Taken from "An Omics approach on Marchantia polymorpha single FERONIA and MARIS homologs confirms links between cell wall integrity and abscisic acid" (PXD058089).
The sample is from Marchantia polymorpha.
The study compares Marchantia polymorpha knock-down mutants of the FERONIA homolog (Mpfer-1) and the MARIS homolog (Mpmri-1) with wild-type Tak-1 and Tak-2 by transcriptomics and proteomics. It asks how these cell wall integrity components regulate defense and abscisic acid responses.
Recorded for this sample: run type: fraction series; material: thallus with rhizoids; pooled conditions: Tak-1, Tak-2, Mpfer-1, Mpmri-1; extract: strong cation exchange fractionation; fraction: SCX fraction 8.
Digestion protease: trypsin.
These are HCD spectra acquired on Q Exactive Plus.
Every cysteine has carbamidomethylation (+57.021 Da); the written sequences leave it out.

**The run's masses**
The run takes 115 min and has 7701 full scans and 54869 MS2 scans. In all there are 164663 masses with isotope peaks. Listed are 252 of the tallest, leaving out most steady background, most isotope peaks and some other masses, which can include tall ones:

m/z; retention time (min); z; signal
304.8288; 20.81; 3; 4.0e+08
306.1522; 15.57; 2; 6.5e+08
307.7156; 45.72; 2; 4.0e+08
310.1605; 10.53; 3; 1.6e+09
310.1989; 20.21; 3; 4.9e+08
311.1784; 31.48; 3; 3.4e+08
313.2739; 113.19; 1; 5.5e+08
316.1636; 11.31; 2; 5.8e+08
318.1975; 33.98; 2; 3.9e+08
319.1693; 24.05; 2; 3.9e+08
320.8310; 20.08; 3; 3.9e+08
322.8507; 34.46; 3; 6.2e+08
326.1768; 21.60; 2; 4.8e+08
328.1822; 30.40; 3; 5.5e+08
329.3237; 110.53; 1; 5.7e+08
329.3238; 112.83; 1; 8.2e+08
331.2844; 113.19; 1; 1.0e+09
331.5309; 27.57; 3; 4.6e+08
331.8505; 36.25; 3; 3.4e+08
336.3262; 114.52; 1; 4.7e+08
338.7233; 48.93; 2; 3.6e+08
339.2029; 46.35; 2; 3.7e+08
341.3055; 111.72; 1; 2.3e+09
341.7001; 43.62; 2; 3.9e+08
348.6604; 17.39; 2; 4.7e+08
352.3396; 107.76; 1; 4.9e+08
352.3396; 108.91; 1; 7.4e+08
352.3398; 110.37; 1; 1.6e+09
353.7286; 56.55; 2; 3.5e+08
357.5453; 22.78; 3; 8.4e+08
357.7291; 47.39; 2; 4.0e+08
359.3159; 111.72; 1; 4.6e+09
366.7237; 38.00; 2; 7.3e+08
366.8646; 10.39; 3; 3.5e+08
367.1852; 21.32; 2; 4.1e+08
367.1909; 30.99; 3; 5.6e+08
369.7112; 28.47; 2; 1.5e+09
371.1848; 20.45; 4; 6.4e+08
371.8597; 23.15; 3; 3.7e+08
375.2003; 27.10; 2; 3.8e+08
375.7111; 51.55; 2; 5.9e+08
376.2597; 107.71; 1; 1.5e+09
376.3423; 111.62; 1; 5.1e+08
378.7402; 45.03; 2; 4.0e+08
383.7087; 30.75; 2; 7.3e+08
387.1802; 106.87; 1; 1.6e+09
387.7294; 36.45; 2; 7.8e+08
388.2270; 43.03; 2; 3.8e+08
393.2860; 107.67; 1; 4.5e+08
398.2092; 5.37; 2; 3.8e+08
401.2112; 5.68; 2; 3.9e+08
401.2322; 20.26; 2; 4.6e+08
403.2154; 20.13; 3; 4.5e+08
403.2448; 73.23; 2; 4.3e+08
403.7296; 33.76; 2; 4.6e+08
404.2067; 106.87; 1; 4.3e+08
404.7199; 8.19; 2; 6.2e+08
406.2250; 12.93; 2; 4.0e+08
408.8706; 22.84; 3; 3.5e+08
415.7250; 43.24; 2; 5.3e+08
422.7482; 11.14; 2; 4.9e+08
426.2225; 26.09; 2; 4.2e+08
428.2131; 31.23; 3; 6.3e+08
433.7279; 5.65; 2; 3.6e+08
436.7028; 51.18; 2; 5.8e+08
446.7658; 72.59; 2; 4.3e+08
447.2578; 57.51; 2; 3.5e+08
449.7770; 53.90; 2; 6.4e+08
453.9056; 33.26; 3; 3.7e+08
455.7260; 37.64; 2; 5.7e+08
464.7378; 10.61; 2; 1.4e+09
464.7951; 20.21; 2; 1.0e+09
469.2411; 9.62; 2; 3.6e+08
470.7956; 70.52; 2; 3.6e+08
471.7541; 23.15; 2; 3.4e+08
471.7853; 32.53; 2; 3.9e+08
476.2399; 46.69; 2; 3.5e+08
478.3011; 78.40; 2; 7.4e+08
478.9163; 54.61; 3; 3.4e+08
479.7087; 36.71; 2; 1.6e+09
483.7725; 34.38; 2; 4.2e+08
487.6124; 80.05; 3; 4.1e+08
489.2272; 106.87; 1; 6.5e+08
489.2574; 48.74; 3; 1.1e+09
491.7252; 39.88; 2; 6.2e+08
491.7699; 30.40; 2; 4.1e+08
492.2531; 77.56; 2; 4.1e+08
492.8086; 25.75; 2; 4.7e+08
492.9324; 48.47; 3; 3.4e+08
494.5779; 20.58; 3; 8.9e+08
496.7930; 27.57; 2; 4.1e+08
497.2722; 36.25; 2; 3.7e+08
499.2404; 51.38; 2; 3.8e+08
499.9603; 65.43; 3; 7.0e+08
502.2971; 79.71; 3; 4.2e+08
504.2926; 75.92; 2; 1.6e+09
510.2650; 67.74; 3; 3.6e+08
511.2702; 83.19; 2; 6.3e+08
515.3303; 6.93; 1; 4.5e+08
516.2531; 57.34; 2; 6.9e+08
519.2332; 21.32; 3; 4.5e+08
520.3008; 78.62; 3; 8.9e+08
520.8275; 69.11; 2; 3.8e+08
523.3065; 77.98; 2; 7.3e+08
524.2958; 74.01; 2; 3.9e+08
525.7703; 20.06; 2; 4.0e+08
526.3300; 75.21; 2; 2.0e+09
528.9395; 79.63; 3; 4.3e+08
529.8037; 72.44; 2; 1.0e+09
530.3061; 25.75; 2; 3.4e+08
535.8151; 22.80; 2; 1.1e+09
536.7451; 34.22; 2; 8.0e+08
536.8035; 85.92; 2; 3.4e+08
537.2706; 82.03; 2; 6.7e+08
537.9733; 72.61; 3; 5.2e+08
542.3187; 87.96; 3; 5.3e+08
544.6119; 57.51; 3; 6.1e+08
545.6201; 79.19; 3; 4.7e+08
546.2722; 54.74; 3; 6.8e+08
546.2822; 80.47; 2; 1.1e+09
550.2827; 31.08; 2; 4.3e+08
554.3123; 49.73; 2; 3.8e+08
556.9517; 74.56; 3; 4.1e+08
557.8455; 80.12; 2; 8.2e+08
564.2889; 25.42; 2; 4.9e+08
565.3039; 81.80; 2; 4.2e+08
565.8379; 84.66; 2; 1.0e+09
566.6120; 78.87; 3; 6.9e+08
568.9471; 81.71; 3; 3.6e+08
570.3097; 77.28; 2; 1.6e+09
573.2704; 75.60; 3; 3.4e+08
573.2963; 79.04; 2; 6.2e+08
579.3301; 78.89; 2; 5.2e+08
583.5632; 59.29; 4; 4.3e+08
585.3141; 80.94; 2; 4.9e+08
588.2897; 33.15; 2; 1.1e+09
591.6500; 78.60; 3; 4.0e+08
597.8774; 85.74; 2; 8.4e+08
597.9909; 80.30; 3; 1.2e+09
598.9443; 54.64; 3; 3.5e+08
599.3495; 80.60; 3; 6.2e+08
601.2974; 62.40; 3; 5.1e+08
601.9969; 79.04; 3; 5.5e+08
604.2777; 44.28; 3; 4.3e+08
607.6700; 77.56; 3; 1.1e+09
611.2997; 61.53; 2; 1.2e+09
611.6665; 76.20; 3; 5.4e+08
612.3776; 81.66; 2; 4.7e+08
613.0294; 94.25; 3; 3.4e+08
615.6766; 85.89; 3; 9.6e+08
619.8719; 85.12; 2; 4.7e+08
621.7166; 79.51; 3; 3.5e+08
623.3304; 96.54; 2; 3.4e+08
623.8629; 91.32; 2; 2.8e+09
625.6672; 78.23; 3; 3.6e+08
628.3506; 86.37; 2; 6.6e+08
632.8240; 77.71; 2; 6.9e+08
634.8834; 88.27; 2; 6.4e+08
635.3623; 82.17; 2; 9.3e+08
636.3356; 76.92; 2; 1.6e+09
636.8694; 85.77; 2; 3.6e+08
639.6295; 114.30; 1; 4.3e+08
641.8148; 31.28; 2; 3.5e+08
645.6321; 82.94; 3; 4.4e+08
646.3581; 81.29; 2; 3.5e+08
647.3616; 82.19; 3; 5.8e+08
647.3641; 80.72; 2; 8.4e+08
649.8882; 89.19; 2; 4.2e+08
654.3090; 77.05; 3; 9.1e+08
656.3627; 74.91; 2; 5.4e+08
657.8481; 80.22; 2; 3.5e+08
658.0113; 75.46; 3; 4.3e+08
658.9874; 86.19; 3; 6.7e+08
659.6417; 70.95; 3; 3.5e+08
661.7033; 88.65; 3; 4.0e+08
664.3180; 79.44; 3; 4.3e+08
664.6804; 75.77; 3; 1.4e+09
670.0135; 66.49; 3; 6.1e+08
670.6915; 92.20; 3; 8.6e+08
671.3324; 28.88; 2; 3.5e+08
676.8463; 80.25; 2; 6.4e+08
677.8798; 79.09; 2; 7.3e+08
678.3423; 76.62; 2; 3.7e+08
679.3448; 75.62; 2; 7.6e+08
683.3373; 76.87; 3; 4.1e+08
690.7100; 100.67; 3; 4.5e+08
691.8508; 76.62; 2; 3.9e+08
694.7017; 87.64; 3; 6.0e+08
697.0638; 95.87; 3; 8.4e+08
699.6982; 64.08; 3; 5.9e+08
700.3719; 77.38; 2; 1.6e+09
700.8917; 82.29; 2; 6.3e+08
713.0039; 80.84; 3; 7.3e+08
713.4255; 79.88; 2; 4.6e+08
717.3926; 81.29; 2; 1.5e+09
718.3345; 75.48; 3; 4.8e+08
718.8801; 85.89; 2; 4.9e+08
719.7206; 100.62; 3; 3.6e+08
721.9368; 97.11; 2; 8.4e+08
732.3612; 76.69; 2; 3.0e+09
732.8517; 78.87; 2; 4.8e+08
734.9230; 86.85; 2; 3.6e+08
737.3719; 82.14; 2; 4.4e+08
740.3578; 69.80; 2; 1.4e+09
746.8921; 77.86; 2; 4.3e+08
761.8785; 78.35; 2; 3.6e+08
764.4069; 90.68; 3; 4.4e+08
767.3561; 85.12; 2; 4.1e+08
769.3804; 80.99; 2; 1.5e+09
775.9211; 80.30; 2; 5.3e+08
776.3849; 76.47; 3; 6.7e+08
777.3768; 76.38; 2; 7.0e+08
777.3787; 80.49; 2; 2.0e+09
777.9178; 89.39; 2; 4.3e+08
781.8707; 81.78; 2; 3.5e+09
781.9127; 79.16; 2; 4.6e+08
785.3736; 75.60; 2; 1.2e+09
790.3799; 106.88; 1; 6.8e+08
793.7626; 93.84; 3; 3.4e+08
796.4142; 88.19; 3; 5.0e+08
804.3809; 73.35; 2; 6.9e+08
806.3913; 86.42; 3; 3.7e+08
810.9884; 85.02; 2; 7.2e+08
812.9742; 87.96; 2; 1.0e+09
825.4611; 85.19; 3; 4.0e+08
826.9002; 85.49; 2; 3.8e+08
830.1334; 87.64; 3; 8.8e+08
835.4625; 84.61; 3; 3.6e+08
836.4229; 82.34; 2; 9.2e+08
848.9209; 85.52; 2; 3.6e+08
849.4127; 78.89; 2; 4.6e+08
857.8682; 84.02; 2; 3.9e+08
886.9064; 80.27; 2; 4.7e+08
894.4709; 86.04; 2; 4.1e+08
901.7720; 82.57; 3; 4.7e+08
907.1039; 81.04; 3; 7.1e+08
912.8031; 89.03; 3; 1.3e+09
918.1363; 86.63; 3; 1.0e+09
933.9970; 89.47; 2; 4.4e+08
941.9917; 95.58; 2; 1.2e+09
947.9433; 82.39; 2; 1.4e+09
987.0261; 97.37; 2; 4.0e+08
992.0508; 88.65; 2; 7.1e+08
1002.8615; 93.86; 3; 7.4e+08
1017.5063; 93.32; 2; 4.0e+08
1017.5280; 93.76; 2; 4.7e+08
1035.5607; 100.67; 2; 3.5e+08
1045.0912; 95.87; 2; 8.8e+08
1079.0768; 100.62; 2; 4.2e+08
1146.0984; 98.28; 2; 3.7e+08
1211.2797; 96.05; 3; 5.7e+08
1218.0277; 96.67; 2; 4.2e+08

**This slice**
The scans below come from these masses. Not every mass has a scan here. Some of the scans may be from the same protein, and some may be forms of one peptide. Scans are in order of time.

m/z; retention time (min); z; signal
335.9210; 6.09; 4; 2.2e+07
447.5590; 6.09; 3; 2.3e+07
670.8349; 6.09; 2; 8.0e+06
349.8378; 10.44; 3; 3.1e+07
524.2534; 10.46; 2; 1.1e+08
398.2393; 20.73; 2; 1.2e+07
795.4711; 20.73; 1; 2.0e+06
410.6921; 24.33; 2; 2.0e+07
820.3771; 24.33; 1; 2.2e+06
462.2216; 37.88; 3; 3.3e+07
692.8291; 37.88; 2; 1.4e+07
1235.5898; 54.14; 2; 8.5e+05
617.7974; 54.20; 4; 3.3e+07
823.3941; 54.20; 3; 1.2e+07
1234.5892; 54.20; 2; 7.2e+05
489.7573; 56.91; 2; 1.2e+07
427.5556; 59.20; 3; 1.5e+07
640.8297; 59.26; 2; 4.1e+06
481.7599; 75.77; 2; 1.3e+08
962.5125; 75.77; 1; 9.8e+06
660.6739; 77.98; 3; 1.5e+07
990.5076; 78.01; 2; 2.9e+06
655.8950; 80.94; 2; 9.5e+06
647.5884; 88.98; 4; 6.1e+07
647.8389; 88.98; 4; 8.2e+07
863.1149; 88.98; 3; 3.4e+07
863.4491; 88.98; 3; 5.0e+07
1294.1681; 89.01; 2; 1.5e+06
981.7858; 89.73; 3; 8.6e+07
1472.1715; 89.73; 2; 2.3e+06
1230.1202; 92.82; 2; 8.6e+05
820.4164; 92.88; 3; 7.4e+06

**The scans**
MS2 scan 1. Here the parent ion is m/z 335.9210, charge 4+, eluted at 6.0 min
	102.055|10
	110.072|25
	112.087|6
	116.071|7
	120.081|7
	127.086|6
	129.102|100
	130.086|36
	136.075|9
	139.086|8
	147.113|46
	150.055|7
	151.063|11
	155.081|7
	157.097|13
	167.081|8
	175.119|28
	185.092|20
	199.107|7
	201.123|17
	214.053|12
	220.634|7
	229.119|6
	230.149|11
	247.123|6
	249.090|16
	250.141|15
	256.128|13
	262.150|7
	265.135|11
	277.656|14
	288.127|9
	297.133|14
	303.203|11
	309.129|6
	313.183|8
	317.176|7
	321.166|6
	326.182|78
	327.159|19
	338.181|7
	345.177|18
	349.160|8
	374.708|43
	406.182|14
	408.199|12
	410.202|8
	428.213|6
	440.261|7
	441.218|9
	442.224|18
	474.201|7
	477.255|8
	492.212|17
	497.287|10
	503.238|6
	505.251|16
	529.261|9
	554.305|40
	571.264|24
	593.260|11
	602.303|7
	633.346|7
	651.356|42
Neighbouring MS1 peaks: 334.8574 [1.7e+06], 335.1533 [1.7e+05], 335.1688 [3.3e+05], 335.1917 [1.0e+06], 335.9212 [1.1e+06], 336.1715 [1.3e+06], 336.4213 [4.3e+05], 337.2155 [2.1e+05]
Fragment annotation: {"y1": 147.113, "y3": 303.203, "y4": 440.261, "y4++": 220.634, "y5": 497.287, "y6": 554.305, "y6++": 277.656, "y7": 651.356, "y7++": 326.182, "y8++": 374.708, "y8+++": 250.141, "b2": 249.090, "b5": 593.260, "b5++": 297.133, "y1-H2O": 129.102, "y1-NH3": 130.086, "b2-CH4SO": 185.092, "b5-CH4SO": 529.261, "b5-H2O++": 288.127, "int. PG-CO": 127.086, "int. PG": 155.081, "int. GV": 157.097, "int. TK": 230.149, "int. GGHG": 309.129, "int. TKD": 345.177, "int. PGGH": 349.160, "int. PGGHG": 406.182, "int. M(ox)TKD": 492.212, "int. PPGGHG": 503.238, "int. PGGHGV": 505.251, "Imm-H": 110.072}
First choice: TM(ox)TKDPPGGHGVK
Reliability: 99%
Close rivals: -
Source protein: aconitate hydratase (AXG93_1409s1050, A0A176WHX0)

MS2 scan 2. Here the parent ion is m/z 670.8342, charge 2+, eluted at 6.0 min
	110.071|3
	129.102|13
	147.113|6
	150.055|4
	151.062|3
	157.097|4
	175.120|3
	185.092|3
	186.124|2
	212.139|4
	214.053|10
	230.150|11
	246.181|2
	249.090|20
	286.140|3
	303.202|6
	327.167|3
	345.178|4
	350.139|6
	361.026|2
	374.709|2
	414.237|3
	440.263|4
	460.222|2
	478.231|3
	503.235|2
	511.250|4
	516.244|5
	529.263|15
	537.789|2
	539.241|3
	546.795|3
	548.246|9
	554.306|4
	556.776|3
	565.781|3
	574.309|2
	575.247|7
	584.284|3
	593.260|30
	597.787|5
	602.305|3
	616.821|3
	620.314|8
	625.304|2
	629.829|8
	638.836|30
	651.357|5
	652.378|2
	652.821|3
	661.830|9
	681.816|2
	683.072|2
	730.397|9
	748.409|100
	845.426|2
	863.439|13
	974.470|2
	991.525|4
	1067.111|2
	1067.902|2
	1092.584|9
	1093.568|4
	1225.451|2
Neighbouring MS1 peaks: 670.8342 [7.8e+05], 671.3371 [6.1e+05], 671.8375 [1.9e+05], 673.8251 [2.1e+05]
The same neutral mass as scan 1, at another charge and at about the same time. Recurring here: that scan's b2, b5, y1, y3, y4, y6, y7 and y8++.
Fragment annotation: {"y1": 147.113, "y2": 246.181, "y3": 303.202, "y4": 440.263, "y6": 554.306, "y7": 651.357, "y8": 748.409, "y8++": 374.709, "y9": 863.439, "y10": 991.525, "y11": 1092.584, "y11++": 546.795, "y12++": 620.314, "b2": 249.090, "b3": 350.139, "b4": 478.231, "b5": 593.260, "b11++": 548.246, "b12++": 597.787, "y1-H2O": 129.102, "y9-H2O": 845.426, "y11-H2O++": 537.789, "b2-CH4SO": 185.092, "b3-CH4SO": 286.140, "b4-CH4SO": 414.237, "b4-H2O": 460.222, "b5-CH4SO": 529.263, "b5-H2O": 575.247, "b10-CH4SO": 974.470, "b11-H2O++": 539.241, "prec-CH4SO++": 638.836, "prec-H2O++": 661.830, "int. GV": 157.097, "int. TK-H2O": 212.139, "int. TK": 230.150, "int. TKD-H2O": 327.167, "int. TKD": 345.178, "int. PPGGHG": 503.235, "Imm-H": 110.071}
First choice: TM(ox)TKDPPGGHGVK
Reliability: 99%
Close rivals: -
Source protein: aconitate hydratase (AXG93_1409s1050, A0A176WHX0)

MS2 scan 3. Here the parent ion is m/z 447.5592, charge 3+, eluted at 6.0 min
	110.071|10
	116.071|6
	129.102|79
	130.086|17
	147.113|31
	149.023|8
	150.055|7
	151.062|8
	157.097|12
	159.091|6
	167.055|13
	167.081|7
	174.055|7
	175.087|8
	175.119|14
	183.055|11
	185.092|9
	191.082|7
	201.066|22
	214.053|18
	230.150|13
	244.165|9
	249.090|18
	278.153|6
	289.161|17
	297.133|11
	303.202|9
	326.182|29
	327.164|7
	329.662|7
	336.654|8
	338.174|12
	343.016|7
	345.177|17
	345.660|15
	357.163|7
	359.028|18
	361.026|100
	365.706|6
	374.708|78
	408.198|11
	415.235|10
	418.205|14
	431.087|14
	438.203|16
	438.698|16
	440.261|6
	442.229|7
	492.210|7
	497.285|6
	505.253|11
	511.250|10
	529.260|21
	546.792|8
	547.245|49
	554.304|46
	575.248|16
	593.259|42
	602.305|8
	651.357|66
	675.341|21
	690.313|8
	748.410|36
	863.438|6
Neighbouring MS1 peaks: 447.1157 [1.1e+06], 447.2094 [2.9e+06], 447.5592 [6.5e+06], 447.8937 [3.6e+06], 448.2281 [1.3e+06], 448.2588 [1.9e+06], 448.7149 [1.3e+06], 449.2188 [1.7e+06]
Same neutral mass as scan 1, at another charge and at about the same time. The peaks in common include scan 1's y1, y3, y4, y5, y6, y7, y7++ and y8++.
Fragment annotation: {"y1": 147.113, "y3": 303.202, "y4": 440.261, "y5": 497.285, "y6": 554.304, "y7": 651.357, "y7++": 326.182, "y8": 748.410, "y8++": 374.708, "y9": 863.438, "y11++": 546.792, "b2": 249.090, "b5": 593.259, "b5++": 297.133, "b6": 690.313, "b6++": 345.660, "y1-H2O": 129.102, "y1-NH3": 130.086, "b2-CH4SO": 185.092, "b5-CH4SO": 529.260, "b5-H2O": 575.248, "b6-H2O++": 336.654, "int. GV": 157.097, "int. TK": 230.150, "int. TKD-H2O": 327.164, "int. TKD": 345.177, "int. TKDP": 442.229, "int. M(ox)TKD": 492.210, "int. PGGHGV": 505.253, "Imm-H": 110.071}
First choice: TM(ox)TKDPPGGHGVK
Reliability: 99%
Close rivals: -
Source protein: aconitate hydratase (AXG93_1409s1050, A0A176WHX0)

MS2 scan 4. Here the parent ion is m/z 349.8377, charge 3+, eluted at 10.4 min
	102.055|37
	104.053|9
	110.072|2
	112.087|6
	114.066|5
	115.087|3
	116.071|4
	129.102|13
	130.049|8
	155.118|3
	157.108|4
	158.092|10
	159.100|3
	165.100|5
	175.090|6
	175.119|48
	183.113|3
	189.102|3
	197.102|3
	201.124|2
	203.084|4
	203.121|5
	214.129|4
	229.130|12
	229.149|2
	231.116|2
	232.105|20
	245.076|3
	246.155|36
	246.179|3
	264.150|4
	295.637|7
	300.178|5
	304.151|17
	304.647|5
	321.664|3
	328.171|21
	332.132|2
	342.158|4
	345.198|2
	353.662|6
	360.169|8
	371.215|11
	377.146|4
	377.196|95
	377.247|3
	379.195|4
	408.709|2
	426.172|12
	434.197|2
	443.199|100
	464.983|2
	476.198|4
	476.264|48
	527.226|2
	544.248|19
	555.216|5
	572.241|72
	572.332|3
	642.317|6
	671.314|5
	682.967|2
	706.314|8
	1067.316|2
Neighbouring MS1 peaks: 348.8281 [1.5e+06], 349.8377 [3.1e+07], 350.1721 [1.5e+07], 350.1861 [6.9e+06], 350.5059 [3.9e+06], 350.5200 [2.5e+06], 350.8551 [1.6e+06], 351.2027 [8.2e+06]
Fragment annotation: {"y1": 175.119, "y2": 246.155, "y3": 377.196, "y3++": 189.102, "y4": 476.264, "b2": 214.129, "b3": 328.171, "b4": 443.199, "b5": 572.241, "b6": 671.314, "y1-H2O": 157.108, "y1-NH3": 158.092, "y2-NH3": 229.130, "y3-NH3": 360.169, "b2-NH3": 197.102, "b4-NH3": 426.172, "b5-NH3": 555.216, "a3": 300.178, "a5": 544.248, "int. MA-CO": 175.090, "int. MA": 203.084, "int. VM-CO": 203.121, "int. VM": 231.116, "int. DE": 245.076, "Imm-E": 102.055, "Imm-M": 104.053, "Imm-R-NH3": 112.087}
First choice: RGNDEVMAR
Reliability: 99%
Close rivals: -
Source protein: aconitate hydratase (AXG93_1409s1050, A0A176WHX0)

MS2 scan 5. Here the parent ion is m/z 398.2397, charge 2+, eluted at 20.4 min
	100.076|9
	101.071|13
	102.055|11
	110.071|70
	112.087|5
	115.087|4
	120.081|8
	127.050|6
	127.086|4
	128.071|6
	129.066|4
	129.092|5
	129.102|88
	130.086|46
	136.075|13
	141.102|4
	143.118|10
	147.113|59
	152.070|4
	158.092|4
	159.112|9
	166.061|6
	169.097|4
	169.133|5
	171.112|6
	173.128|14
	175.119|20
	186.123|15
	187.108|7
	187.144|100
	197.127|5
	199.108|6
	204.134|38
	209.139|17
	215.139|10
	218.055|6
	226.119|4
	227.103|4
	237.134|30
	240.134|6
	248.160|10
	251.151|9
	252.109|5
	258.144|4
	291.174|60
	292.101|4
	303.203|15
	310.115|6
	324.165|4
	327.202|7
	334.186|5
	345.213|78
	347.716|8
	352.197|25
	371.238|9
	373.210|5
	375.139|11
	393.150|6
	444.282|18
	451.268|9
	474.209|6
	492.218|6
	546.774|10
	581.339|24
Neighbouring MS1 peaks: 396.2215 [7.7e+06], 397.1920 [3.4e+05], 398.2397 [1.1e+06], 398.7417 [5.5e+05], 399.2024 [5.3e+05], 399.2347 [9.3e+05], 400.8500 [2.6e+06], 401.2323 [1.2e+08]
Fragment annotation: {"y1": 147.113, "y2": 248.160, "y3": 345.213, "y4": 444.282, "y5": 581.339, "y5++": 291.174, "y6++": 347.716, "b2": 215.139, "b3": 352.197, "b4": 451.268, "y1-H2O": 129.102, "y1-NH3": 130.086, "y3-H2O": 327.202, "b2-H2O": 197.127, "b3-H2O": 334.186, "a2": 187.144, "int. PT-CO": 171.112, "int. PT": 199.108, "int. HV-CO": 209.139, "int. HV": 237.134, "int. IH": 251.151, "Imm-H": 110.071}
First choice: TIHVPTK
Reliability: 99%
Close rivals: -
Source protein: aconitate hydratase (AXG93_1409s1050, A0A176WHX0)

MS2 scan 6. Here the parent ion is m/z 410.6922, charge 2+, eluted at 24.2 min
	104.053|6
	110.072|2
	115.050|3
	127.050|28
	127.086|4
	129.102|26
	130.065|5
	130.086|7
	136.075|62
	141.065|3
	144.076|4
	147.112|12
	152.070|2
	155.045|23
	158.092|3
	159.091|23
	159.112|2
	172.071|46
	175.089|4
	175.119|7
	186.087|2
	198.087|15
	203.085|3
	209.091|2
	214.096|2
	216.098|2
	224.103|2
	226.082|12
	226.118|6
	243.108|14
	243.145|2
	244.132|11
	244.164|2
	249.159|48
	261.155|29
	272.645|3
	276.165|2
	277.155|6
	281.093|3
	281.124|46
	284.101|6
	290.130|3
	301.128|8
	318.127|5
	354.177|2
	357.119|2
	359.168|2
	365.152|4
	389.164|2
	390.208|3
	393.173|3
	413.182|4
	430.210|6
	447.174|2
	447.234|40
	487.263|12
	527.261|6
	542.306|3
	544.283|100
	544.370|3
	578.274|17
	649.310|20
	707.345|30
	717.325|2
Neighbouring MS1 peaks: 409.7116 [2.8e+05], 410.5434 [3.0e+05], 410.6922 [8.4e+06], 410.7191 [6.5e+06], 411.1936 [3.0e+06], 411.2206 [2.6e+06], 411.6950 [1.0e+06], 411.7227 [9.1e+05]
Fragment annotation: {"y1": 147.112, "y2": 261.155, "y3": 447.234, "y4": 578.274, "y5": 649.310, "b2": 172.071, "b3": 243.108, "y1-H2O": 129.102, "y1-NH3": 130.086, "y2-H2O": 243.145, "y2-NH3": 244.132, "y3-NH3": 430.210, "y4-NH3++": 281.124, "b2-NH3": 155.045, "b3-NH3": 226.082, "b4-NH3": 357.119, "a2": 144.076, "int. NA-CO": 158.092, "int. AM-CO": 175.089, "int. NA": 186.087, "int. AM": 203.085, "int. MW-CO": 290.130, "int. WN": 301.128, "int. MW": 318.127, "int. AMW": 389.164, "Imm-M": 104.053, "Imm-W": 159.091}
First choice: GNAMWNK
Reliability: 99%
Close rivals: -
Source protein: aconitate hydratase (AXG93_1409s1050, A0A176WHX0)
Apparently also in the isolation window: LYGPNTR/2 at m/z 410.72, with y1 175.119, y2 276.165, b2 277.155, y3 390.208, y4 487.263, y5 544.283, y6 707.345

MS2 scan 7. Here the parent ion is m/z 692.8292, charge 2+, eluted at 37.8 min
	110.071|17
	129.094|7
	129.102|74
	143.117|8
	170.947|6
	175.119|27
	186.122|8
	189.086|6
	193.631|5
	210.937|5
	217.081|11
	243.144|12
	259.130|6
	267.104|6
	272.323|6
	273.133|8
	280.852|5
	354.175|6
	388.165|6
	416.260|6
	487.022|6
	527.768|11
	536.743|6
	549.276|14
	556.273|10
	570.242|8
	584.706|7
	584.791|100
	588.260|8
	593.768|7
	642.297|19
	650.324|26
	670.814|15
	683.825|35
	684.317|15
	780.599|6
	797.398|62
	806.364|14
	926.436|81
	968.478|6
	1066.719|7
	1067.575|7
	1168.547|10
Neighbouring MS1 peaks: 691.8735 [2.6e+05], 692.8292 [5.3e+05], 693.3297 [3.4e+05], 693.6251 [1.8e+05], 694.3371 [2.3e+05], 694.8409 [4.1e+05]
Fragment annotation: {"y1": 175.119, "y4": 549.276, "y5": 650.324, "y6": 797.398, "y7": 926.436, "y8++": 527.768, "y9++": 556.273, "y10++": 584.791, "y11++": 642.297, "b2": 217.081, "b6": 588.260, "b6-H2O": 570.242, "a2": 189.086, "prec-H2O++": 683.825, "prec-NH3++": 684.317, "int. GK": 186.122, "int. GGK": 243.144}
First choice: TDGGKEFTCTLR
Reliability: 99%
Close rivals: -
Source protein: aconitate hydratase (AXG93_1409s1050, A0A176WHX0)

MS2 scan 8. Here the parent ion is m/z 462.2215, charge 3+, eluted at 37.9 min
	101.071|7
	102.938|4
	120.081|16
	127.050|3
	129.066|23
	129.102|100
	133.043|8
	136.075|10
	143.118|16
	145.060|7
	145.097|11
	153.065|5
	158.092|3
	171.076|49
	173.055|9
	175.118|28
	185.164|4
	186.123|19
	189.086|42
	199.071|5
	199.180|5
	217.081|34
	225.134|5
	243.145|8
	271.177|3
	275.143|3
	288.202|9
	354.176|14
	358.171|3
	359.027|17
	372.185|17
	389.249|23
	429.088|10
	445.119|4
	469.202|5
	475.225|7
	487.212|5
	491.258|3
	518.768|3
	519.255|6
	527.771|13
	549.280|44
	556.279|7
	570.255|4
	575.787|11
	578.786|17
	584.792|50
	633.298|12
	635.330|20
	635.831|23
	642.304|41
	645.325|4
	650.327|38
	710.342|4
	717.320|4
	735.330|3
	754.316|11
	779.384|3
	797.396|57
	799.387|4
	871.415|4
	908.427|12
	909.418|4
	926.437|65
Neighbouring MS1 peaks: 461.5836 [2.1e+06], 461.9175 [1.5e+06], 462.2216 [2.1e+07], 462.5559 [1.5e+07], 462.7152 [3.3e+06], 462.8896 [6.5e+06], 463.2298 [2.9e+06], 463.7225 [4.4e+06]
Same neutral mass as scan 7, at another charge and at about the same time. Shared peaks include scan 7's y4, y5, y6, y7, y8++, y9++, y10++ and y11++.
Fragment annotation: {"y1": 175.118, "y2": 288.202, "y3": 389.249, "y4": 549.280, "y4++": 275.143, "y5": 650.327, "y6": 797.396, "y7": 926.437, "y8++": 527.771, "y9++": 556.279, "y10++": 584.792, "y11++": 642.304, "b2": 217.081, "b7": 735.330, "y1-NH3": 158.092, "y2-NH3": 271.177, "y3-H2O++": 186.123, "y5-NH3": 633.298, "y6-H2O": 779.384, "y7-H2O": 908.427, "y7-NH3": 909.418, "y8-H2O++": 518.768, "y8-NH3++": 519.255, "y10-H2O++": 575.787, "b2-H2O": 199.071, "b6-H2O": 570.255, "b7-H2O": 717.320, "a2": 189.086, "int. DG-CO": 145.060, "int. DG": 173.055, "int. GGK": 243.145, "int. DGGK": 358.171, "int. GGKE": 372.185, "Imm-F": 120.081, "Imm-C(cam)": 133.043}
First choice: TDGGKEFTCTLR
Reliability: 99%
Close rivals: -
Source protein: aconitate hydratase (AXG93_1409s1050, A0A176WHX0)

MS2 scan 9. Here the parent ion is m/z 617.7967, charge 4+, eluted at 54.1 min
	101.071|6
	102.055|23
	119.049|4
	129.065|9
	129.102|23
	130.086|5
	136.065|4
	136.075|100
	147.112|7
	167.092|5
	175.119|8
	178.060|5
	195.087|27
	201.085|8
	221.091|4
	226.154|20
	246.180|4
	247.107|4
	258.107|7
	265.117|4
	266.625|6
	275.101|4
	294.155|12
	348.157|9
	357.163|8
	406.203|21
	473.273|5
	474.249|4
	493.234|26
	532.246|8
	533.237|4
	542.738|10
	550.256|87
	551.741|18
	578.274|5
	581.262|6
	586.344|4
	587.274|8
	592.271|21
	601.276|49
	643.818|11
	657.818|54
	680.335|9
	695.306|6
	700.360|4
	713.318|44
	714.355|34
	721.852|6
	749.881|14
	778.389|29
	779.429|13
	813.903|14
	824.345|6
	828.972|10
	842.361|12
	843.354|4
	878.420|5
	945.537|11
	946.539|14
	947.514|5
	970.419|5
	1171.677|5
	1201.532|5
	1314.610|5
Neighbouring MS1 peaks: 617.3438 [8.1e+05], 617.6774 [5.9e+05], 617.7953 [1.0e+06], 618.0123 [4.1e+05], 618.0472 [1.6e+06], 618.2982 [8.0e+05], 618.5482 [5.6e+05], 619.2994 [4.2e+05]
Fragment annotation: {"y1": 175.119, "y4": 406.203, "y5": 493.234, "y6": 550.256, "y7": 713.318, "y7++": 357.163, "y8": 842.361, "y10": 970.419, "b9++": 551.741, "b10++": 601.276, "b11++": 657.818, "b12++": 714.355, "b13++": 749.881, "b14++": 778.389, "b15++": 813.903, "b16++": 878.420, "y7-H2O": 695.306, "y7-H2O++": 348.157, "y8-H2O": 824.345, "b4-NH3++": 266.625, "b9-H2O++": 542.738, "b10-H2O++": 592.271, "int. AG": 129.065, "int. AE": 201.085, "int. YG": 221.091, "int. QE": 258.107, "Imm-Q": 101.071, "Imm-E": 102.055, "Imm-Y": 136.075}
First choice: KYQEEGHETVILAGAEYGSGSSR
Reliability: 99%
Close rivals: -
Source protein: aconitate hydratase (AXG93_1409s1050, A0A176WHX0)
Apparently also in the isolation window: GHVTADVPKPGTPAYIVK/3 at m/z 617.34, with y1 147.112, b2 195.087, y2 246.180, b3 294.155, b6 581.262, b7 680.335, y9 945.537

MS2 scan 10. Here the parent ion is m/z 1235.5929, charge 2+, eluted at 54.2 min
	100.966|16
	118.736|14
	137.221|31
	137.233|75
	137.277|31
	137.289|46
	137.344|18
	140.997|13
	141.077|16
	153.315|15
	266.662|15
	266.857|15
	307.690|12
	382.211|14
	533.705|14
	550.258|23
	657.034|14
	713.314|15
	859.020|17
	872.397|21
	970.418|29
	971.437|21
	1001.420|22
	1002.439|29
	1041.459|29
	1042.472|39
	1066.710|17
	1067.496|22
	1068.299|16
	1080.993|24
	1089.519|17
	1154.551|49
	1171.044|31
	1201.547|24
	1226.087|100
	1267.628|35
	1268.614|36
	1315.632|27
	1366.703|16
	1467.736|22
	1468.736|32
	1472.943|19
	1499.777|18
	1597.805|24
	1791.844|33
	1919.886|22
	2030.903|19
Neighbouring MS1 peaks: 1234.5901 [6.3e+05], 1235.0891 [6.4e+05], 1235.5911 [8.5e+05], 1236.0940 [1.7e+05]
Fragment annotation: {"y6": 550.258, "y7": 713.314, "y10": 970.418, "y11": 1041.459, "y12": 1154.551, "y13": 1267.628, "y14": 1366.703, "y15": 1467.736, "y19": 1919.886, "b7": 872.397, "b8": 1001.420, "b10": 1201.547, "y20-H2O": 2030.903, "prec-NH3++": 1226.087, "y15 isotope": 1468.736}
First choice: KYQEEGHETVILAGAEYGSGSSR isolated at M+2
Reliability: 90%
Close rivals: -
Source protein: aconitate hydratase (AXG93_1409s1050, A0A176WHX0)

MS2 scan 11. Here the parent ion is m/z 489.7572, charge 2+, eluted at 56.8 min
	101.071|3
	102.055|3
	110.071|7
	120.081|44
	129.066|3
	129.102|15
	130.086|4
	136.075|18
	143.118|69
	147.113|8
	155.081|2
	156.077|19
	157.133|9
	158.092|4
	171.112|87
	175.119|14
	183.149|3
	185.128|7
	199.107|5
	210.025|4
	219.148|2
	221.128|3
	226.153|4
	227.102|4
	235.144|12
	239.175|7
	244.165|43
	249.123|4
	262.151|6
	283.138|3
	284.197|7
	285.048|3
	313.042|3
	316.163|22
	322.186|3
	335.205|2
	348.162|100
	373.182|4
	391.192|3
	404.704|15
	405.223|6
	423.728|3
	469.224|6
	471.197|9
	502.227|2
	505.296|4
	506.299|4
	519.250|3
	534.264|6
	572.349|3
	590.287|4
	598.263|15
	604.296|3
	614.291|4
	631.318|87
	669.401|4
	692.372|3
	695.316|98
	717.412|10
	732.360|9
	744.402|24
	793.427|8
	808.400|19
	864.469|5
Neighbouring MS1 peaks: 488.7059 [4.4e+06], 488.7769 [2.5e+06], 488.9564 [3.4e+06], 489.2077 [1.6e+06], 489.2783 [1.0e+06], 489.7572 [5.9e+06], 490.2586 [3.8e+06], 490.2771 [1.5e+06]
Fragment annotation: {"y1": 175.119, "y2": 322.186, "y3": 469.224, "y4": 598.263, "y5": 695.316, "y5++": 348.162, "y6": 808.400, "y6++": 404.704, "b2": 171.112, "b3": 284.197, "y1-NH3": 158.092, "y3-CH4SO": 405.223, "y4-CH4SO": 534.264, "y5-CH4SO": 631.318, "y5-CH4SO++": 316.163, "y6-CH4SO": 744.402, "a2": 143.118, "int. PE-CO": 199.107, "int. PE": 227.102, "Imm-E": 102.055, "Imm-F": 120.081}
First choice: AVLPEM(ox)FR
Reliability: 99%
Close rivals: -
Source protein: aconitate hydratase (AXG93_1409s1050, A0A176WHX0)

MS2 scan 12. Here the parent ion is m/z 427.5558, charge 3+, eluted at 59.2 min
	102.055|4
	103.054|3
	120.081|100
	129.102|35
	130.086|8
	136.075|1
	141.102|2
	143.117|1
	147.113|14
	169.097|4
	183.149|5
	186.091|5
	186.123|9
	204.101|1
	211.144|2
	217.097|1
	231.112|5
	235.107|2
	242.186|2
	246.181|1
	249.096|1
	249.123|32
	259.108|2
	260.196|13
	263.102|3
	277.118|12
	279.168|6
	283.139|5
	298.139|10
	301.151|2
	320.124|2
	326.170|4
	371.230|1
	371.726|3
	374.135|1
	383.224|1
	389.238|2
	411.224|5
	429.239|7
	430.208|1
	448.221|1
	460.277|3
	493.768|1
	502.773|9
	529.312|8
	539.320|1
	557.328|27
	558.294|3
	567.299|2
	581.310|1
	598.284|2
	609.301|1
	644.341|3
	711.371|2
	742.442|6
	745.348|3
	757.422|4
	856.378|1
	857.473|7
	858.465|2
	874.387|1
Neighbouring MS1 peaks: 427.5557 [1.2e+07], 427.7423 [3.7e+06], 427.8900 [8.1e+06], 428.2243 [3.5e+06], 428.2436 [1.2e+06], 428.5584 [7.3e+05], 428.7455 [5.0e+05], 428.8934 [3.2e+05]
Fragment annotation: {"y1": 147.113, "y2": 260.196, "y3": 389.238, "y4": 460.277, "y5": 557.328, "y5++": 279.168, "y7": 742.442, "y7++": 371.726, "y8": 857.473, "y8++": 429.239, "y9++": 502.773, "y10++": 567.299, "b2": 277.118, "y1-H2O": 129.102, "y1-NH3": 130.086, "y2-H2O": 242.186, "y3-H2O": 371.230, "y5-H2O": 539.320, "y9-H2O++": 493.768, "y10-H2O++": 558.294, "b2-H2O": 259.108, "a2": 249.123, "int. PA-CO": 141.102, "int. PA": 169.097, "int. GK": 186.123, "int. FN(deam)-CO": 235.107, "int. FN(deam)": 263.102, "int. PAE": 298.139, "int. N(deam)GK": 301.151, "int. FN(deam)G": 320.124, "int. PAEL": 411.224, "int. FN(deam)GK": 448.221, "Imm-E": 102.055, "Imm-F": 120.081}
First choice: FEFN(deam)GKPAELK
Reliability: 99%
Close rivals: -
Source protein: aconitate hydratase (AXG93_1409s1050, A0A176WHX0)

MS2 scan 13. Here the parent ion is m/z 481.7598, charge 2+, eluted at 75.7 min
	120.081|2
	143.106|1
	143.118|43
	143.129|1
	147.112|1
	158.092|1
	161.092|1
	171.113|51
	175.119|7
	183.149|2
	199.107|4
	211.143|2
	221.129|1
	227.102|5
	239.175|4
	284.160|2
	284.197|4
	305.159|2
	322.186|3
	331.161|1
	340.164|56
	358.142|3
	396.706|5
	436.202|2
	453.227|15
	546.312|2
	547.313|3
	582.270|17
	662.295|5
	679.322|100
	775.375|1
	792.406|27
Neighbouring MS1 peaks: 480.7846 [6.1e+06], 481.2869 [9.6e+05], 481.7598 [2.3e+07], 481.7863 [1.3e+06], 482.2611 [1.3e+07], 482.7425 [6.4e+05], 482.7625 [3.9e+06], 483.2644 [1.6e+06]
Relative to scan 11, this peptide measures about 15.99 Da lighter. Recurring here: that scan's b2, b3, y1 and y2. Shifted by that mass, divided by the ion's charge: scan 11's y3 to 453.227, y4 to 582.270, y5 to 679.322, y5++ to 340.164, y6 to 792.406.
Fragment annotation: {"y1": 175.119, "y2": 322.186, "y3": 453.227, "y4": 582.270, "y5": 679.322, "y5++": 340.164, "y6": 792.406, "y6++": 396.706, "b2": 171.113, "b3": 284.197, "y1-NH3": 158.092, "y2-NH3": 305.159, "y3-NH3": 436.202, "y5-NH3": 662.295, "y5-H2O++": 331.161, "y6-NH3": 775.375, "a2": 143.118, "int. LP-CO": 183.149, "int. PE-CO": 199.107, "int. LP": 211.143, "int. PE": 227.102, "int. PEM": 358.142, "Imm-F": 120.081}
First choice: AVLPEMFR
Reliability: 99%
Close rivals: -
Source protein: aconitate hydratase (AXG93_1409s1050, A0A176WHX0)

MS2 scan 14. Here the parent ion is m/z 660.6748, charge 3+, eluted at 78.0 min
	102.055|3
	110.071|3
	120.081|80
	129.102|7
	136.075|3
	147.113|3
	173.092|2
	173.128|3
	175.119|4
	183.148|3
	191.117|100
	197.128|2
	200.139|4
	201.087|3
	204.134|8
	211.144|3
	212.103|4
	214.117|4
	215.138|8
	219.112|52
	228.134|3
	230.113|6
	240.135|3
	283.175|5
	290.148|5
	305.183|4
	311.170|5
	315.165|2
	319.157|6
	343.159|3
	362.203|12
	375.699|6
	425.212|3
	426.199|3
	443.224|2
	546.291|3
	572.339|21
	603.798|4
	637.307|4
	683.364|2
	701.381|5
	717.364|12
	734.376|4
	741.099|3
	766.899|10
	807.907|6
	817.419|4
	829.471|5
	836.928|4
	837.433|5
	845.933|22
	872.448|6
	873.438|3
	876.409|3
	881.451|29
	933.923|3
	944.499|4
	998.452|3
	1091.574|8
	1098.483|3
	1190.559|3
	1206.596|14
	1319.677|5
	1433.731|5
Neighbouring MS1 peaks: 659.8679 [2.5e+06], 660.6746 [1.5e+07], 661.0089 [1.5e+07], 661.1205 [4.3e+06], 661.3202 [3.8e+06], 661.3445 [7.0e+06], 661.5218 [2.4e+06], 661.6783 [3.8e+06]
Fragment annotation: {"y1": 147.113, "y2": 204.134, "y3": 305.183, "y4": 362.203, "y6": 572.339, "y7": 701.381, "y8": 829.471, "y9": 944.499, "y10": 1091.574, "y10++": 546.291, "y11": 1206.596, "y11++": 603.798, "y12": 1319.677, "y13": 1433.731, "y13++": 717.364, "y14++": 766.899, "y15++": 817.419, "y16++": 845.933, "y17++": 881.451, "b2": 219.112, "b3": 290.148, "y1-H2O": 129.102, "y4-NH3++": 173.092, "y7-H2O": 683.364, "y16-H2O++": 836.928, "y17-H2O++": 872.448, "a2": 191.117, "int. PI-CO": 183.148, "int. NI-CO": 200.139, "int. PI": 211.144, "int. AGT-H2O": 212.103, "int. VN": 214.117, "int. NI": 228.134, "int. AGT": 230.113, "int. TVN": 315.165, "int. NID": 343.159, "Imm-E": 102.055, "Imm-F": 120.081, "y16-H2O++ isotope": 837.433}
First choice: AFAGTVNIDFDKEPIGTGK
Reliability: 99%
Close rivals: -
Source protein: aconitate hydratase (AXG93_1409s1050, A0A176WHX0)

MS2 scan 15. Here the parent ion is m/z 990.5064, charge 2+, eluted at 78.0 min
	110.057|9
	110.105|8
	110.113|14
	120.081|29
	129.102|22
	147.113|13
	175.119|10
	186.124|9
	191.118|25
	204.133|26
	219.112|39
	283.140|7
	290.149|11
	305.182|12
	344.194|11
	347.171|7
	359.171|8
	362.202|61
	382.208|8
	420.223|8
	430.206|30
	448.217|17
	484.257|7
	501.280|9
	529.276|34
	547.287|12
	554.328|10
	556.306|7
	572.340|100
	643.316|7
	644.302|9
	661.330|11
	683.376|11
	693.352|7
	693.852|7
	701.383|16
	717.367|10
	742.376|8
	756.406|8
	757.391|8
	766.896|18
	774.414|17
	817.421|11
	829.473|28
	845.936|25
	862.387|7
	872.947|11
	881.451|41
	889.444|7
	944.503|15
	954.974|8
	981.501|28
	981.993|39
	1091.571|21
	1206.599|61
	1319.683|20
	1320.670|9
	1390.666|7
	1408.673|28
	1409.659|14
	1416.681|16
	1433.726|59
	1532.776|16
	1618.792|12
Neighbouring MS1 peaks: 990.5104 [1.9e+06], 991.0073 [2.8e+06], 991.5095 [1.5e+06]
Same neutral mass as scan 14, at another charge and at about the same time. Shared peaks include scan 14's y11, y12, y13, y13++, y14++, y15++, y16++ and y17++.
Fragment annotation: {"y1": 147.113, "y2": 204.133, "y3": 305.182, "y4": 362.202, "y6": 572.340, "y7": 701.383, "y8": 829.473, "y9": 944.503, "y10": 1091.571, "y11": 1206.599, "y12": 1319.683, "y13": 1433.726, "y13++": 717.367, "y14++": 766.896, "y15++": 817.421, "y16++": 845.936, "y17++": 881.451, "b2": 219.112, "b3": 290.149, "b4": 347.171, "b5": 448.217, "b6": 547.287, "b7": 661.330, "b8": 774.414, "b9": 889.444, "b13": 1408.673, "y1-H2O": 129.102, "y2-H2O": 186.124, "y4-H2O": 344.194, "y6-H2O": 554.328, "y7-H2O": 683.376, "y17-NH3++": 872.947, "b5-H2O": 430.206, "b6-H2O": 529.276, "b7-H2O": 643.316, "b7-NH3": 644.302, "b8-H2O": 756.406, "b8-NH3": 757.391, "b13-H2O": 1390.666, "a2": 191.118, "a5": 420.223, "prec-H2O++": 981.501, "prec-NH3++": 981.993, "Imm-F": 120.081}
First choice: AFAGTVNIDFDKEPIGTGK
Reliability: 99%
Close rivals: -
Source protein: aconitate hydratase (AXG93_1409s1050, A0A176WHX0)

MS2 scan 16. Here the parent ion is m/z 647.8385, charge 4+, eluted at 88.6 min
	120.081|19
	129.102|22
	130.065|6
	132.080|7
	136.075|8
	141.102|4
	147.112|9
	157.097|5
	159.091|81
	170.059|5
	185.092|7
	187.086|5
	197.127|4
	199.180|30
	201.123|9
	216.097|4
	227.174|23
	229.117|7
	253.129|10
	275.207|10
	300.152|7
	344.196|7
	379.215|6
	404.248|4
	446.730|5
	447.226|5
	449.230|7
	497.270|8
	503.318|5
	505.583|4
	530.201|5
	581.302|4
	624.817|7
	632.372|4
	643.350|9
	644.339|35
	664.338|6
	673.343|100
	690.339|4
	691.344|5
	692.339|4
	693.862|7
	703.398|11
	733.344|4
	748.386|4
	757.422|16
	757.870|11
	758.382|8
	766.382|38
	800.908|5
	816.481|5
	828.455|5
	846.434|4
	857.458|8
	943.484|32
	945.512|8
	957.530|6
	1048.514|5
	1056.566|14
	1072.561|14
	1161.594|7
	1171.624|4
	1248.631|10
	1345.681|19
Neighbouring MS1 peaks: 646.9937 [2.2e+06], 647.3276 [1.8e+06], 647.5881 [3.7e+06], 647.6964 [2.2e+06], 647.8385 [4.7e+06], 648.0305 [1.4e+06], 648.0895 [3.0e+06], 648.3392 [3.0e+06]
Fragment annotation: {"y1": 147.112, "y2": 275.207, "y3": 404.248, "y4": 503.318, "y6": 703.398, "y7": 816.481, "y8": 945.512, "y10": 1161.594, "y10++": 581.302, "y11": 1248.631, "y11++": 624.817, "y12": 1345.681, "y12++": 673.343, "y12+++": 449.230, "y13++": 766.382, "b5": 497.270, "b6": 644.339, "b7": 757.422, "b7++": 379.215, "b8": 828.455, "b9": 943.484, "b10": 1056.566, "y1-H2O": 129.102, "y12-H2O++": 664.338, "y13-NH3++": 757.870, "b14-H2O++": 748.386, "int. PS-CO": 157.097, "int. PS": 185.092, "int. PV": 197.127, "int. DI-CO": 201.123, "int. DI": 229.117, "int. LAD": 300.152, "int. PVF": 344.196, "Imm-F": 120.081, "Imm-W": 159.091}
First choice: DGKPVFLADIWPSSEEIAEVEKK isolated at M+1
Reliability: 99%
Close rivals: -
Source protein: aconitate hydratase (AXG93_1409s1050, A0A176WHX0)

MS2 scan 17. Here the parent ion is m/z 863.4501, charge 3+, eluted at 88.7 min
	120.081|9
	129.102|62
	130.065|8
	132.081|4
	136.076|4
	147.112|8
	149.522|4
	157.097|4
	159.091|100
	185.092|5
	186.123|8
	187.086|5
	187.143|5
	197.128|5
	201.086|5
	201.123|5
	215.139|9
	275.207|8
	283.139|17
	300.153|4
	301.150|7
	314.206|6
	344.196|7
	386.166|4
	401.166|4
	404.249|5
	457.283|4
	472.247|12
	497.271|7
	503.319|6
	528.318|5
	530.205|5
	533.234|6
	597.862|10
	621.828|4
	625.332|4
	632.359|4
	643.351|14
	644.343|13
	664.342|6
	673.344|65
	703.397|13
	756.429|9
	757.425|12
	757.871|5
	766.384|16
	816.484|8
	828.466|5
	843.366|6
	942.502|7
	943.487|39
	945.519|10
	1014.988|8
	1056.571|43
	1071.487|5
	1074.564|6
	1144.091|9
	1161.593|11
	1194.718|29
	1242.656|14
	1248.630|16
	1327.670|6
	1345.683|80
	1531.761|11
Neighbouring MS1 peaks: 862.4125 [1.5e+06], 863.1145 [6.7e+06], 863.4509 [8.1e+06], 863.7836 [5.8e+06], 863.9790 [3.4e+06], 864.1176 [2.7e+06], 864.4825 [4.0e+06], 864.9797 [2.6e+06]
Fragment annotation: {"y1": 147.112, "y2": 275.207, "y3": 404.249, "y4": 503.319, "y5": 632.359, "y6": 703.397, "y7": 816.484, "y8": 945.519, "y9": 1074.564, "y10": 1161.593, "y11": 1248.630, "y12": 1345.683, "y12++": 673.344, "y13": 1531.761, "y13++": 766.384, "y20++": 1144.091, "b3": 301.150, "b5": 497.271, "b6": 644.343, "b7": 757.425, "b8": 828.466, "b9": 943.487, "b9++": 472.247, "b10": 1056.571, "b11": 1242.656, "b11++": 621.828, "y1-H2O": 129.102, "y12-H2O": 1327.670, "y12-H2O++": 664.342, "y13-NH3++": 757.871, "b3-H2O": 283.139, "int. PS-CO": 157.097, "int. PS": 185.092, "int. GK": 186.123, "int. PV": 197.128, "int. AE": 201.086, "int. LAD": 300.153, "int. PVF": 344.196, "int. PSSE": 401.166, "int. PVFL": 457.283, "int. PVFLA": 528.318, "int. PSSEE": 530.205, "Imm-F": 120.081, "Imm-W": 159.091}
First choice: DGKPVFLADIWPSSEEIAEVEKK isolated at M+1
Reliability: 99%
Close rivals: -
Source protein: aconitate hydratase (AXG93_1409s1050, A0A176WHX0)

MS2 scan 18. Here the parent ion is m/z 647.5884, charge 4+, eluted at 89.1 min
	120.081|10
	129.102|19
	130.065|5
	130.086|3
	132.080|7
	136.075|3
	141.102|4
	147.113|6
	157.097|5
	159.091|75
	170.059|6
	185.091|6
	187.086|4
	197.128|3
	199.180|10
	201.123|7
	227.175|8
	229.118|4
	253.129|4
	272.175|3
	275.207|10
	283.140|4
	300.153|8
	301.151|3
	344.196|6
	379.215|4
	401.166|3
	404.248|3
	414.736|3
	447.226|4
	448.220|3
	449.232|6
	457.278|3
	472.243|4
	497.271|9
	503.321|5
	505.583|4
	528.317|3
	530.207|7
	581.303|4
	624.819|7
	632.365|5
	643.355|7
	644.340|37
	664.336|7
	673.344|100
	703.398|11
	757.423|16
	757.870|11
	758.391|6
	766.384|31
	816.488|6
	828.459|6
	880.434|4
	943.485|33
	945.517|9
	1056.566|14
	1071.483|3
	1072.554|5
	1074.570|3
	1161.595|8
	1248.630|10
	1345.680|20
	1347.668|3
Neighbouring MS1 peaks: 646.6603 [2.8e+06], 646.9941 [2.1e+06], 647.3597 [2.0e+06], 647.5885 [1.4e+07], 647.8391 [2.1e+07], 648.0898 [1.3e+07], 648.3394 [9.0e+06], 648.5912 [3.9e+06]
Fragment annotation: {"y1": 147.113, "y2": 275.207, "y3": 404.248, "y4": 503.321, "y5": 632.365, "y6": 703.398, "y7": 816.488, "y8": 945.517, "y9": 1074.570, "y10": 1161.595, "y10++": 581.303, "y11": 1248.630, "y11++": 624.819, "y12": 1345.680, "y12++": 673.344, "y12+++": 449.232, "y13++": 766.384, "y15++": 880.434, "b3": 301.151, "b5": 497.271, "b6": 644.340, "b7": 757.423, "b7++": 379.215, "b8": 828.459, "b8++": 414.736, "b9": 943.485, "b9++": 472.243, "b10": 1056.566, "y1-H2O": 129.102, "y1-NH3": 130.086, "y12-H2O++": 664.336, "y13-NH3++": 757.870, "b3-H2O": 283.140, "int. PS-CO": 157.097, "int. PS": 185.091, "int. PV": 197.128, "int. DI-CO": 201.123, "int. DI": 229.118, "int. LAD": 300.153, "int. PVF": 344.196, "int. PSSE": 401.166, "int. FLAD": 447.226, "int. PVFL": 457.278, "int. PVFLA": 528.317, "int. PSSEE": 530.207, "Imm-F": 120.081, "Imm-W": 159.091}
First choice: DGKPVFLADIWPSSEEIAEVEKK
Reliability: 99%
Close rivals: -
Source protein: aconitate hydratase (AXG93_1409s1050, A0A176WHX0)

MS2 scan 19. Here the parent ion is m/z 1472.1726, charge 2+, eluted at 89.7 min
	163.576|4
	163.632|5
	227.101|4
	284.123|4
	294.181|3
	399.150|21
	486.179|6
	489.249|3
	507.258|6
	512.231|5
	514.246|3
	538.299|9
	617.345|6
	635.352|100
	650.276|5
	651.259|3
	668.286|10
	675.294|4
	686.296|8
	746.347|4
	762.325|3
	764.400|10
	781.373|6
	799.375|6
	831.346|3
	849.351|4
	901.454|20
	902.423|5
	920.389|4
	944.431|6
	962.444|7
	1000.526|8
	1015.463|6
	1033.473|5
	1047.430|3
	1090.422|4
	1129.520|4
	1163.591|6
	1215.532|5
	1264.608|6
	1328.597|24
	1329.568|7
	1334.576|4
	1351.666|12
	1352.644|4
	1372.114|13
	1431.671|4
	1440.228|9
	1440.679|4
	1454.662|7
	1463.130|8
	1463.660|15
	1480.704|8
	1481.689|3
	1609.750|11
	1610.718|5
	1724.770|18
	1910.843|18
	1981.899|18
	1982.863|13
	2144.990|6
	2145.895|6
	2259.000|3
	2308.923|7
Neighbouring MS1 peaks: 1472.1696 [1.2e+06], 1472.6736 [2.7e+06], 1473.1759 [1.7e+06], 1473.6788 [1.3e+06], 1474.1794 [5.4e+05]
Fragment annotation: {"y2": 294.181, "y4": 538.299, "y5": 635.352, "y6": 764.400, "y7": 901.454, "y8": 1000.526, "y9": 1163.591, "y11": 1351.666, "y12": 1480.704, "y13": 1609.750, "y14": 1724.770, "y15": 1910.843, "y16": 1981.899, "y17": 2144.990, "y18++": 1129.520, "y20++": 1215.532, "y22++": 1328.597, "y23++": 1372.114, "b5": 514.246, "b7": 686.296, "b8": 799.375, "b9": 962.444, "b10": 1033.473, "b12": 1334.576, "b13": 1463.660, "b7-H2O": 668.286, "b8-H2O": 781.373, "b9-H2O": 944.431, "b10-H2O": 1015.463, "int. PE": 227.101, "int. PEG": 284.123, "int. PEGD": 399.150, "int. PPFF": 489.249, "int. PEGDL": 512.231, "int. PEGDLY": 675.294}
First choice: LSSPEGDLYAWDEESTYVHEPPFFK
Reliability: 99%
Close rivals: -
Source protein: aconitate hydratase (AXG93_1409s1050, A0A176WHX0)

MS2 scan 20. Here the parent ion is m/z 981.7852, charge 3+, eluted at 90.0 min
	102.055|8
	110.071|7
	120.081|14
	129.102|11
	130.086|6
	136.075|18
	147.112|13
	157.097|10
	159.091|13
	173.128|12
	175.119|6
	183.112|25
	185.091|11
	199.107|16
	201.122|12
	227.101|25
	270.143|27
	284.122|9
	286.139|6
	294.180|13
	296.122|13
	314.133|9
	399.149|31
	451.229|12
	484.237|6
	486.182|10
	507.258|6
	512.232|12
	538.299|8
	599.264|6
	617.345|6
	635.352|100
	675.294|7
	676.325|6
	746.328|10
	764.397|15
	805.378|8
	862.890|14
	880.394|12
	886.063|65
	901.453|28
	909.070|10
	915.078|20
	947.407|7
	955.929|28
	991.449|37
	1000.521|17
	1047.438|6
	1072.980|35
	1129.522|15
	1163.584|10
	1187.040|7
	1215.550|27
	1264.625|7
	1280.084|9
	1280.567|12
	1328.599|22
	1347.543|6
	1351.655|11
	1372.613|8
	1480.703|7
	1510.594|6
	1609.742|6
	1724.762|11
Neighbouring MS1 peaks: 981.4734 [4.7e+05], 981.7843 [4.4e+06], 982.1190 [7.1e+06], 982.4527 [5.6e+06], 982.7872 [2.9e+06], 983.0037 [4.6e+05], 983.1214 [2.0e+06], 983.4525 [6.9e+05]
The same neutral mass as scan 19, in a different charge state and at about the same time. Recurring here: scan 19's y9, y11, y12, y13, y14, y18++, y20++ and y22++.
Fragment annotation: {"y1": 147.112, "y2": 294.180, "y4": 538.299, "y5": 635.352, "y6": 764.397, "y7": 901.453, "y7++": 451.229, "y8": 1000.521, "y9": 1163.584, "y10": 1264.625, "y11": 1351.655, "y12": 1480.703, "y13": 1609.742, "y13++": 805.378, "y14": 1724.762, "y14++": 862.890, "y15++": 955.929, "y16++": 991.449, "y17++": 1072.980, "y18++": 1129.522, "y19++": 1187.040, "y20++": 1215.550, "y22++": 1328.599, "y22+++": 886.063, "y23+++": 915.078, "b2": 201.122, "y1-H2O": 129.102, "y1-NH3": 130.086, "y15-NH3++": 947.407, "b2-H2O": 183.112, "b3-H2O": 270.143, "a2": 173.128, "int. SP-CO": 157.097, "int. SP": 185.091, "int. PE-CO": 199.107, "int. PE": 227.101, "int. PEG": 284.122, "int. GDL": 286.139, "int. SPE-H2O": 296.122, "int. SPE": 314.133, "int. PEGD": 399.149, "int. PEGDL": 512.232, "int. PEGDLY": 675.294, "Imm-E": 102.055, "Imm-H": 110.071, "Imm-F": 120.081, "Imm-Y": 136.075, "Imm-W": 159.091}
First choice: LSSPEGDLYAWDEESTYVHEPPFFK
Reliability: 99%
Close rivals: -
Source protein: aconitate hydratase (AXG93_1409s1050, A0A176WHX0)

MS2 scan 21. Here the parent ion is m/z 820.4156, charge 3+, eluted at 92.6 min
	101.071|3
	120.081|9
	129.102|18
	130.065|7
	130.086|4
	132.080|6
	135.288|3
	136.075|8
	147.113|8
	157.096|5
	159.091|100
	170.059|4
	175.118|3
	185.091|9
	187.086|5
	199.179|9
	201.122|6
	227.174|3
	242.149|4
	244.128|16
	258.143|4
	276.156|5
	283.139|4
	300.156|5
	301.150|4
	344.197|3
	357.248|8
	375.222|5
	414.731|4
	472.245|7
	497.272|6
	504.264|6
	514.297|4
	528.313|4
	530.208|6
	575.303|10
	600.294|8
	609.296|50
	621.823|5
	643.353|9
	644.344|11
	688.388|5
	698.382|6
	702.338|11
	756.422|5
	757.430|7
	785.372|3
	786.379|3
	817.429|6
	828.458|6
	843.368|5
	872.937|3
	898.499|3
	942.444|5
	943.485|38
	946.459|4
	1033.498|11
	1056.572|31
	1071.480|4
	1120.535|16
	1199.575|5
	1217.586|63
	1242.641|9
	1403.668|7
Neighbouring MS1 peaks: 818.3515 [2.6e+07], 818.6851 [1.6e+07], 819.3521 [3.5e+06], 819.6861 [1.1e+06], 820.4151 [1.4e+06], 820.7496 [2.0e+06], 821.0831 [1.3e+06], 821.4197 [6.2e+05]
Relative to scan 18, the neutral mass is about 128.10 Da lighter. The peaks in common include scan 18's b6, b7, b8, b8++, b9, b9++, b10 and y1. Shifted by that mass: scan 18's y3 to 276.156 (y2 here), y4 to 375.222 (y3 here), y5 to 504.264 (y4 here), y6 to 575.303 (y5 here), y7 to 688.388 (y6 here).
Fragment annotation: {"y1": 147.113, "y2": 276.156, "y3": 375.222, "y4": 504.264, "y5": 575.303, "y6": 688.388, "y7": 817.429, "y8": 946.459, "y9": 1033.498, "y10": 1120.535, "y11": 1217.586, "y11++": 609.296, "y12": 1403.668, "y12++": 702.338, "b3": 301.150, "b5": 497.272, "b6": 644.344, "b7": 757.430, "b8": 828.458, "b8++": 414.731, "b9": 943.485, "b9++": 472.245, "b10": 1056.572, "b11": 1242.641, "b11++": 621.823, "y1-H2O": 129.102, "y1-NH3": 130.086, "y2-H2O": 258.143, "y11-H2O": 1199.575, "y11-H2O++": 600.294, "b3-H2O": 283.139, "int. PS-CO": 157.096, "int. PS": 185.091, "int. LAD": 300.156, "int. PVF": 344.197, "int. PVFLA": 528.313, "int. PSSEE": 530.208, "Imm-F": 120.081, "Imm-W": 159.091}
First choice: DGKPVFLADIWPSSEEIAEVEK
Reliability: 98%
Close rivals: -
Source protein: aconitate hydratase (AXG93_1409s1050, A0A176WHX0)

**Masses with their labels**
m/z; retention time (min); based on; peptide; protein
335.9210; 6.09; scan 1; TM(ox)TKDPPGGHGVK; aconitate hydratase (A0A176WHX0)
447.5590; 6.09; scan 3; TM(ox)TKDPPGGHGVK; aconitate hydratase (A0A176WHX0)
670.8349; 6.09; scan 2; TM(ox)TKDPPGGHGVK; aconitate hydratase (A0A176WHX0)
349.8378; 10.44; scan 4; RGNDEVMAR; aconitate hydratase (A0A176WHX0)
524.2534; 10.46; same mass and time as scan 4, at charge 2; RGNDEVMAR; aconitate hydratase (A0A176WHX0)
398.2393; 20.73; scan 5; TIHVPTK; aconitate hydratase (A0A176WHX0)
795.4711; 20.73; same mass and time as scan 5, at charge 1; TIHVPTK; aconitate hydratase (A0A176WHX0)
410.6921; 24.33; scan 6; GNAMWNK; aconitate hydratase (A0A176WHX0)
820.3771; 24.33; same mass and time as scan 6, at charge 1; GNAMWNK; aconitate hydratase (A0A176WHX0)
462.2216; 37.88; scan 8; TDGGKEFTCTLR; aconitate hydratase (A0A176WHX0)
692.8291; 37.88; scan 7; TDGGKEFTCTLR; aconitate hydratase (A0A176WHX0)
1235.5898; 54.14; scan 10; KYQEEGHETVILAGAEYGSGSSR isolated at M+2; aconitate hydratase (A0A176WHX0)
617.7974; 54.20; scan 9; KYQEEGHETVILAGAEYGSGSSR; aconitate hydratase (A0A176WHX0)
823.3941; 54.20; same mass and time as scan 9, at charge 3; KYQEEGHETVILAGAEYGSGSSR; aconitate hydratase (A0A176WHX0)
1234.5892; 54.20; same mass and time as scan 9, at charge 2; KYQEEGHETVILAGAEYGSGSSR; aconitate hydratase (A0A176WHX0)
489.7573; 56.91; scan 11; AVLPEM(ox)FR; aconitate hydratase (A0A176WHX0)
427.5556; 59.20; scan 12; FEFN(deam)GKPAELK; aconitate hydratase (A0A176WHX0)
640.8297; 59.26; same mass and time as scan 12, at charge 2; FEFN(deam)GKPAELK; aconitate hydratase (A0A176WHX0)
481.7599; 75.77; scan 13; AVLPEMFR; aconitate hydratase (A0A176WHX0)
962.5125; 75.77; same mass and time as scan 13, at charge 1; AVLPEMFR; aconitate hydratase (A0A176WHX0)
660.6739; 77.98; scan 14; AFAGTVNIDFDKEPIGTGK; aconitate hydratase (A0A176WHX0)
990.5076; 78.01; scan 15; AFAGTVNIDFDKEPIGTGK; aconitate hydratase (A0A176WHX0)
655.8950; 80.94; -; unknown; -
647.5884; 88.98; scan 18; DGKPVFLADIWPSSEEIAEVEKK; aconitate hydratase (A0A176WHX0)
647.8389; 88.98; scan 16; DGKPVFLADIWPSSEEIAEVEKK isolated at M+1; aconitate hydratase (A0A176WHX0)
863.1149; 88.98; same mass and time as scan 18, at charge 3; DGKPVFLADIWPSSEEIAEVEKK; aconitate hydratase (A0A176WHX0)
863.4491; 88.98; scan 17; DGKPVFLADIWPSSEEIAEVEKK isolated at M+1; aconitate hydratase (A0A176WHX0)
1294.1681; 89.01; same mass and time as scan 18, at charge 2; DGKPVFLADIWPSSEEIAEVEKK; aconitate hydratase (A0A176WHX0)
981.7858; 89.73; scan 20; LSSPEGDLYAWDEESTYVHEPPFFK; aconitate hydratase (A0A176WHX0)
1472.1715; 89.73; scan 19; LSSPEGDLYAWDEESTYVHEPPFFK; aconitate hydratase (A0A176WHX0)
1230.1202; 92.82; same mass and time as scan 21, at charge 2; DGKPVFLADIWPSSEEIAEVEK; aconitate hydratase (A0A176WHX0)
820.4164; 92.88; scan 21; DGKPVFLADIWPSSEEIAEVEK; aconitate hydratase (A0A176WHX0)

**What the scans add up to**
- Scans 1, 2, 3, 4, 5, 6, 7, 8, 9, 10, 11, 12, 13, 14, 15, 16, 17, 18, 19, 20 and 21: 12 peptides of aconitate hydratase (AXG93_1409s1050, A0A176WHX0). These scans cover residues 653-663, 799-848, 857-901, 951-959, 980-986, 997-1019 and 1095-1106 of its 1132 residues.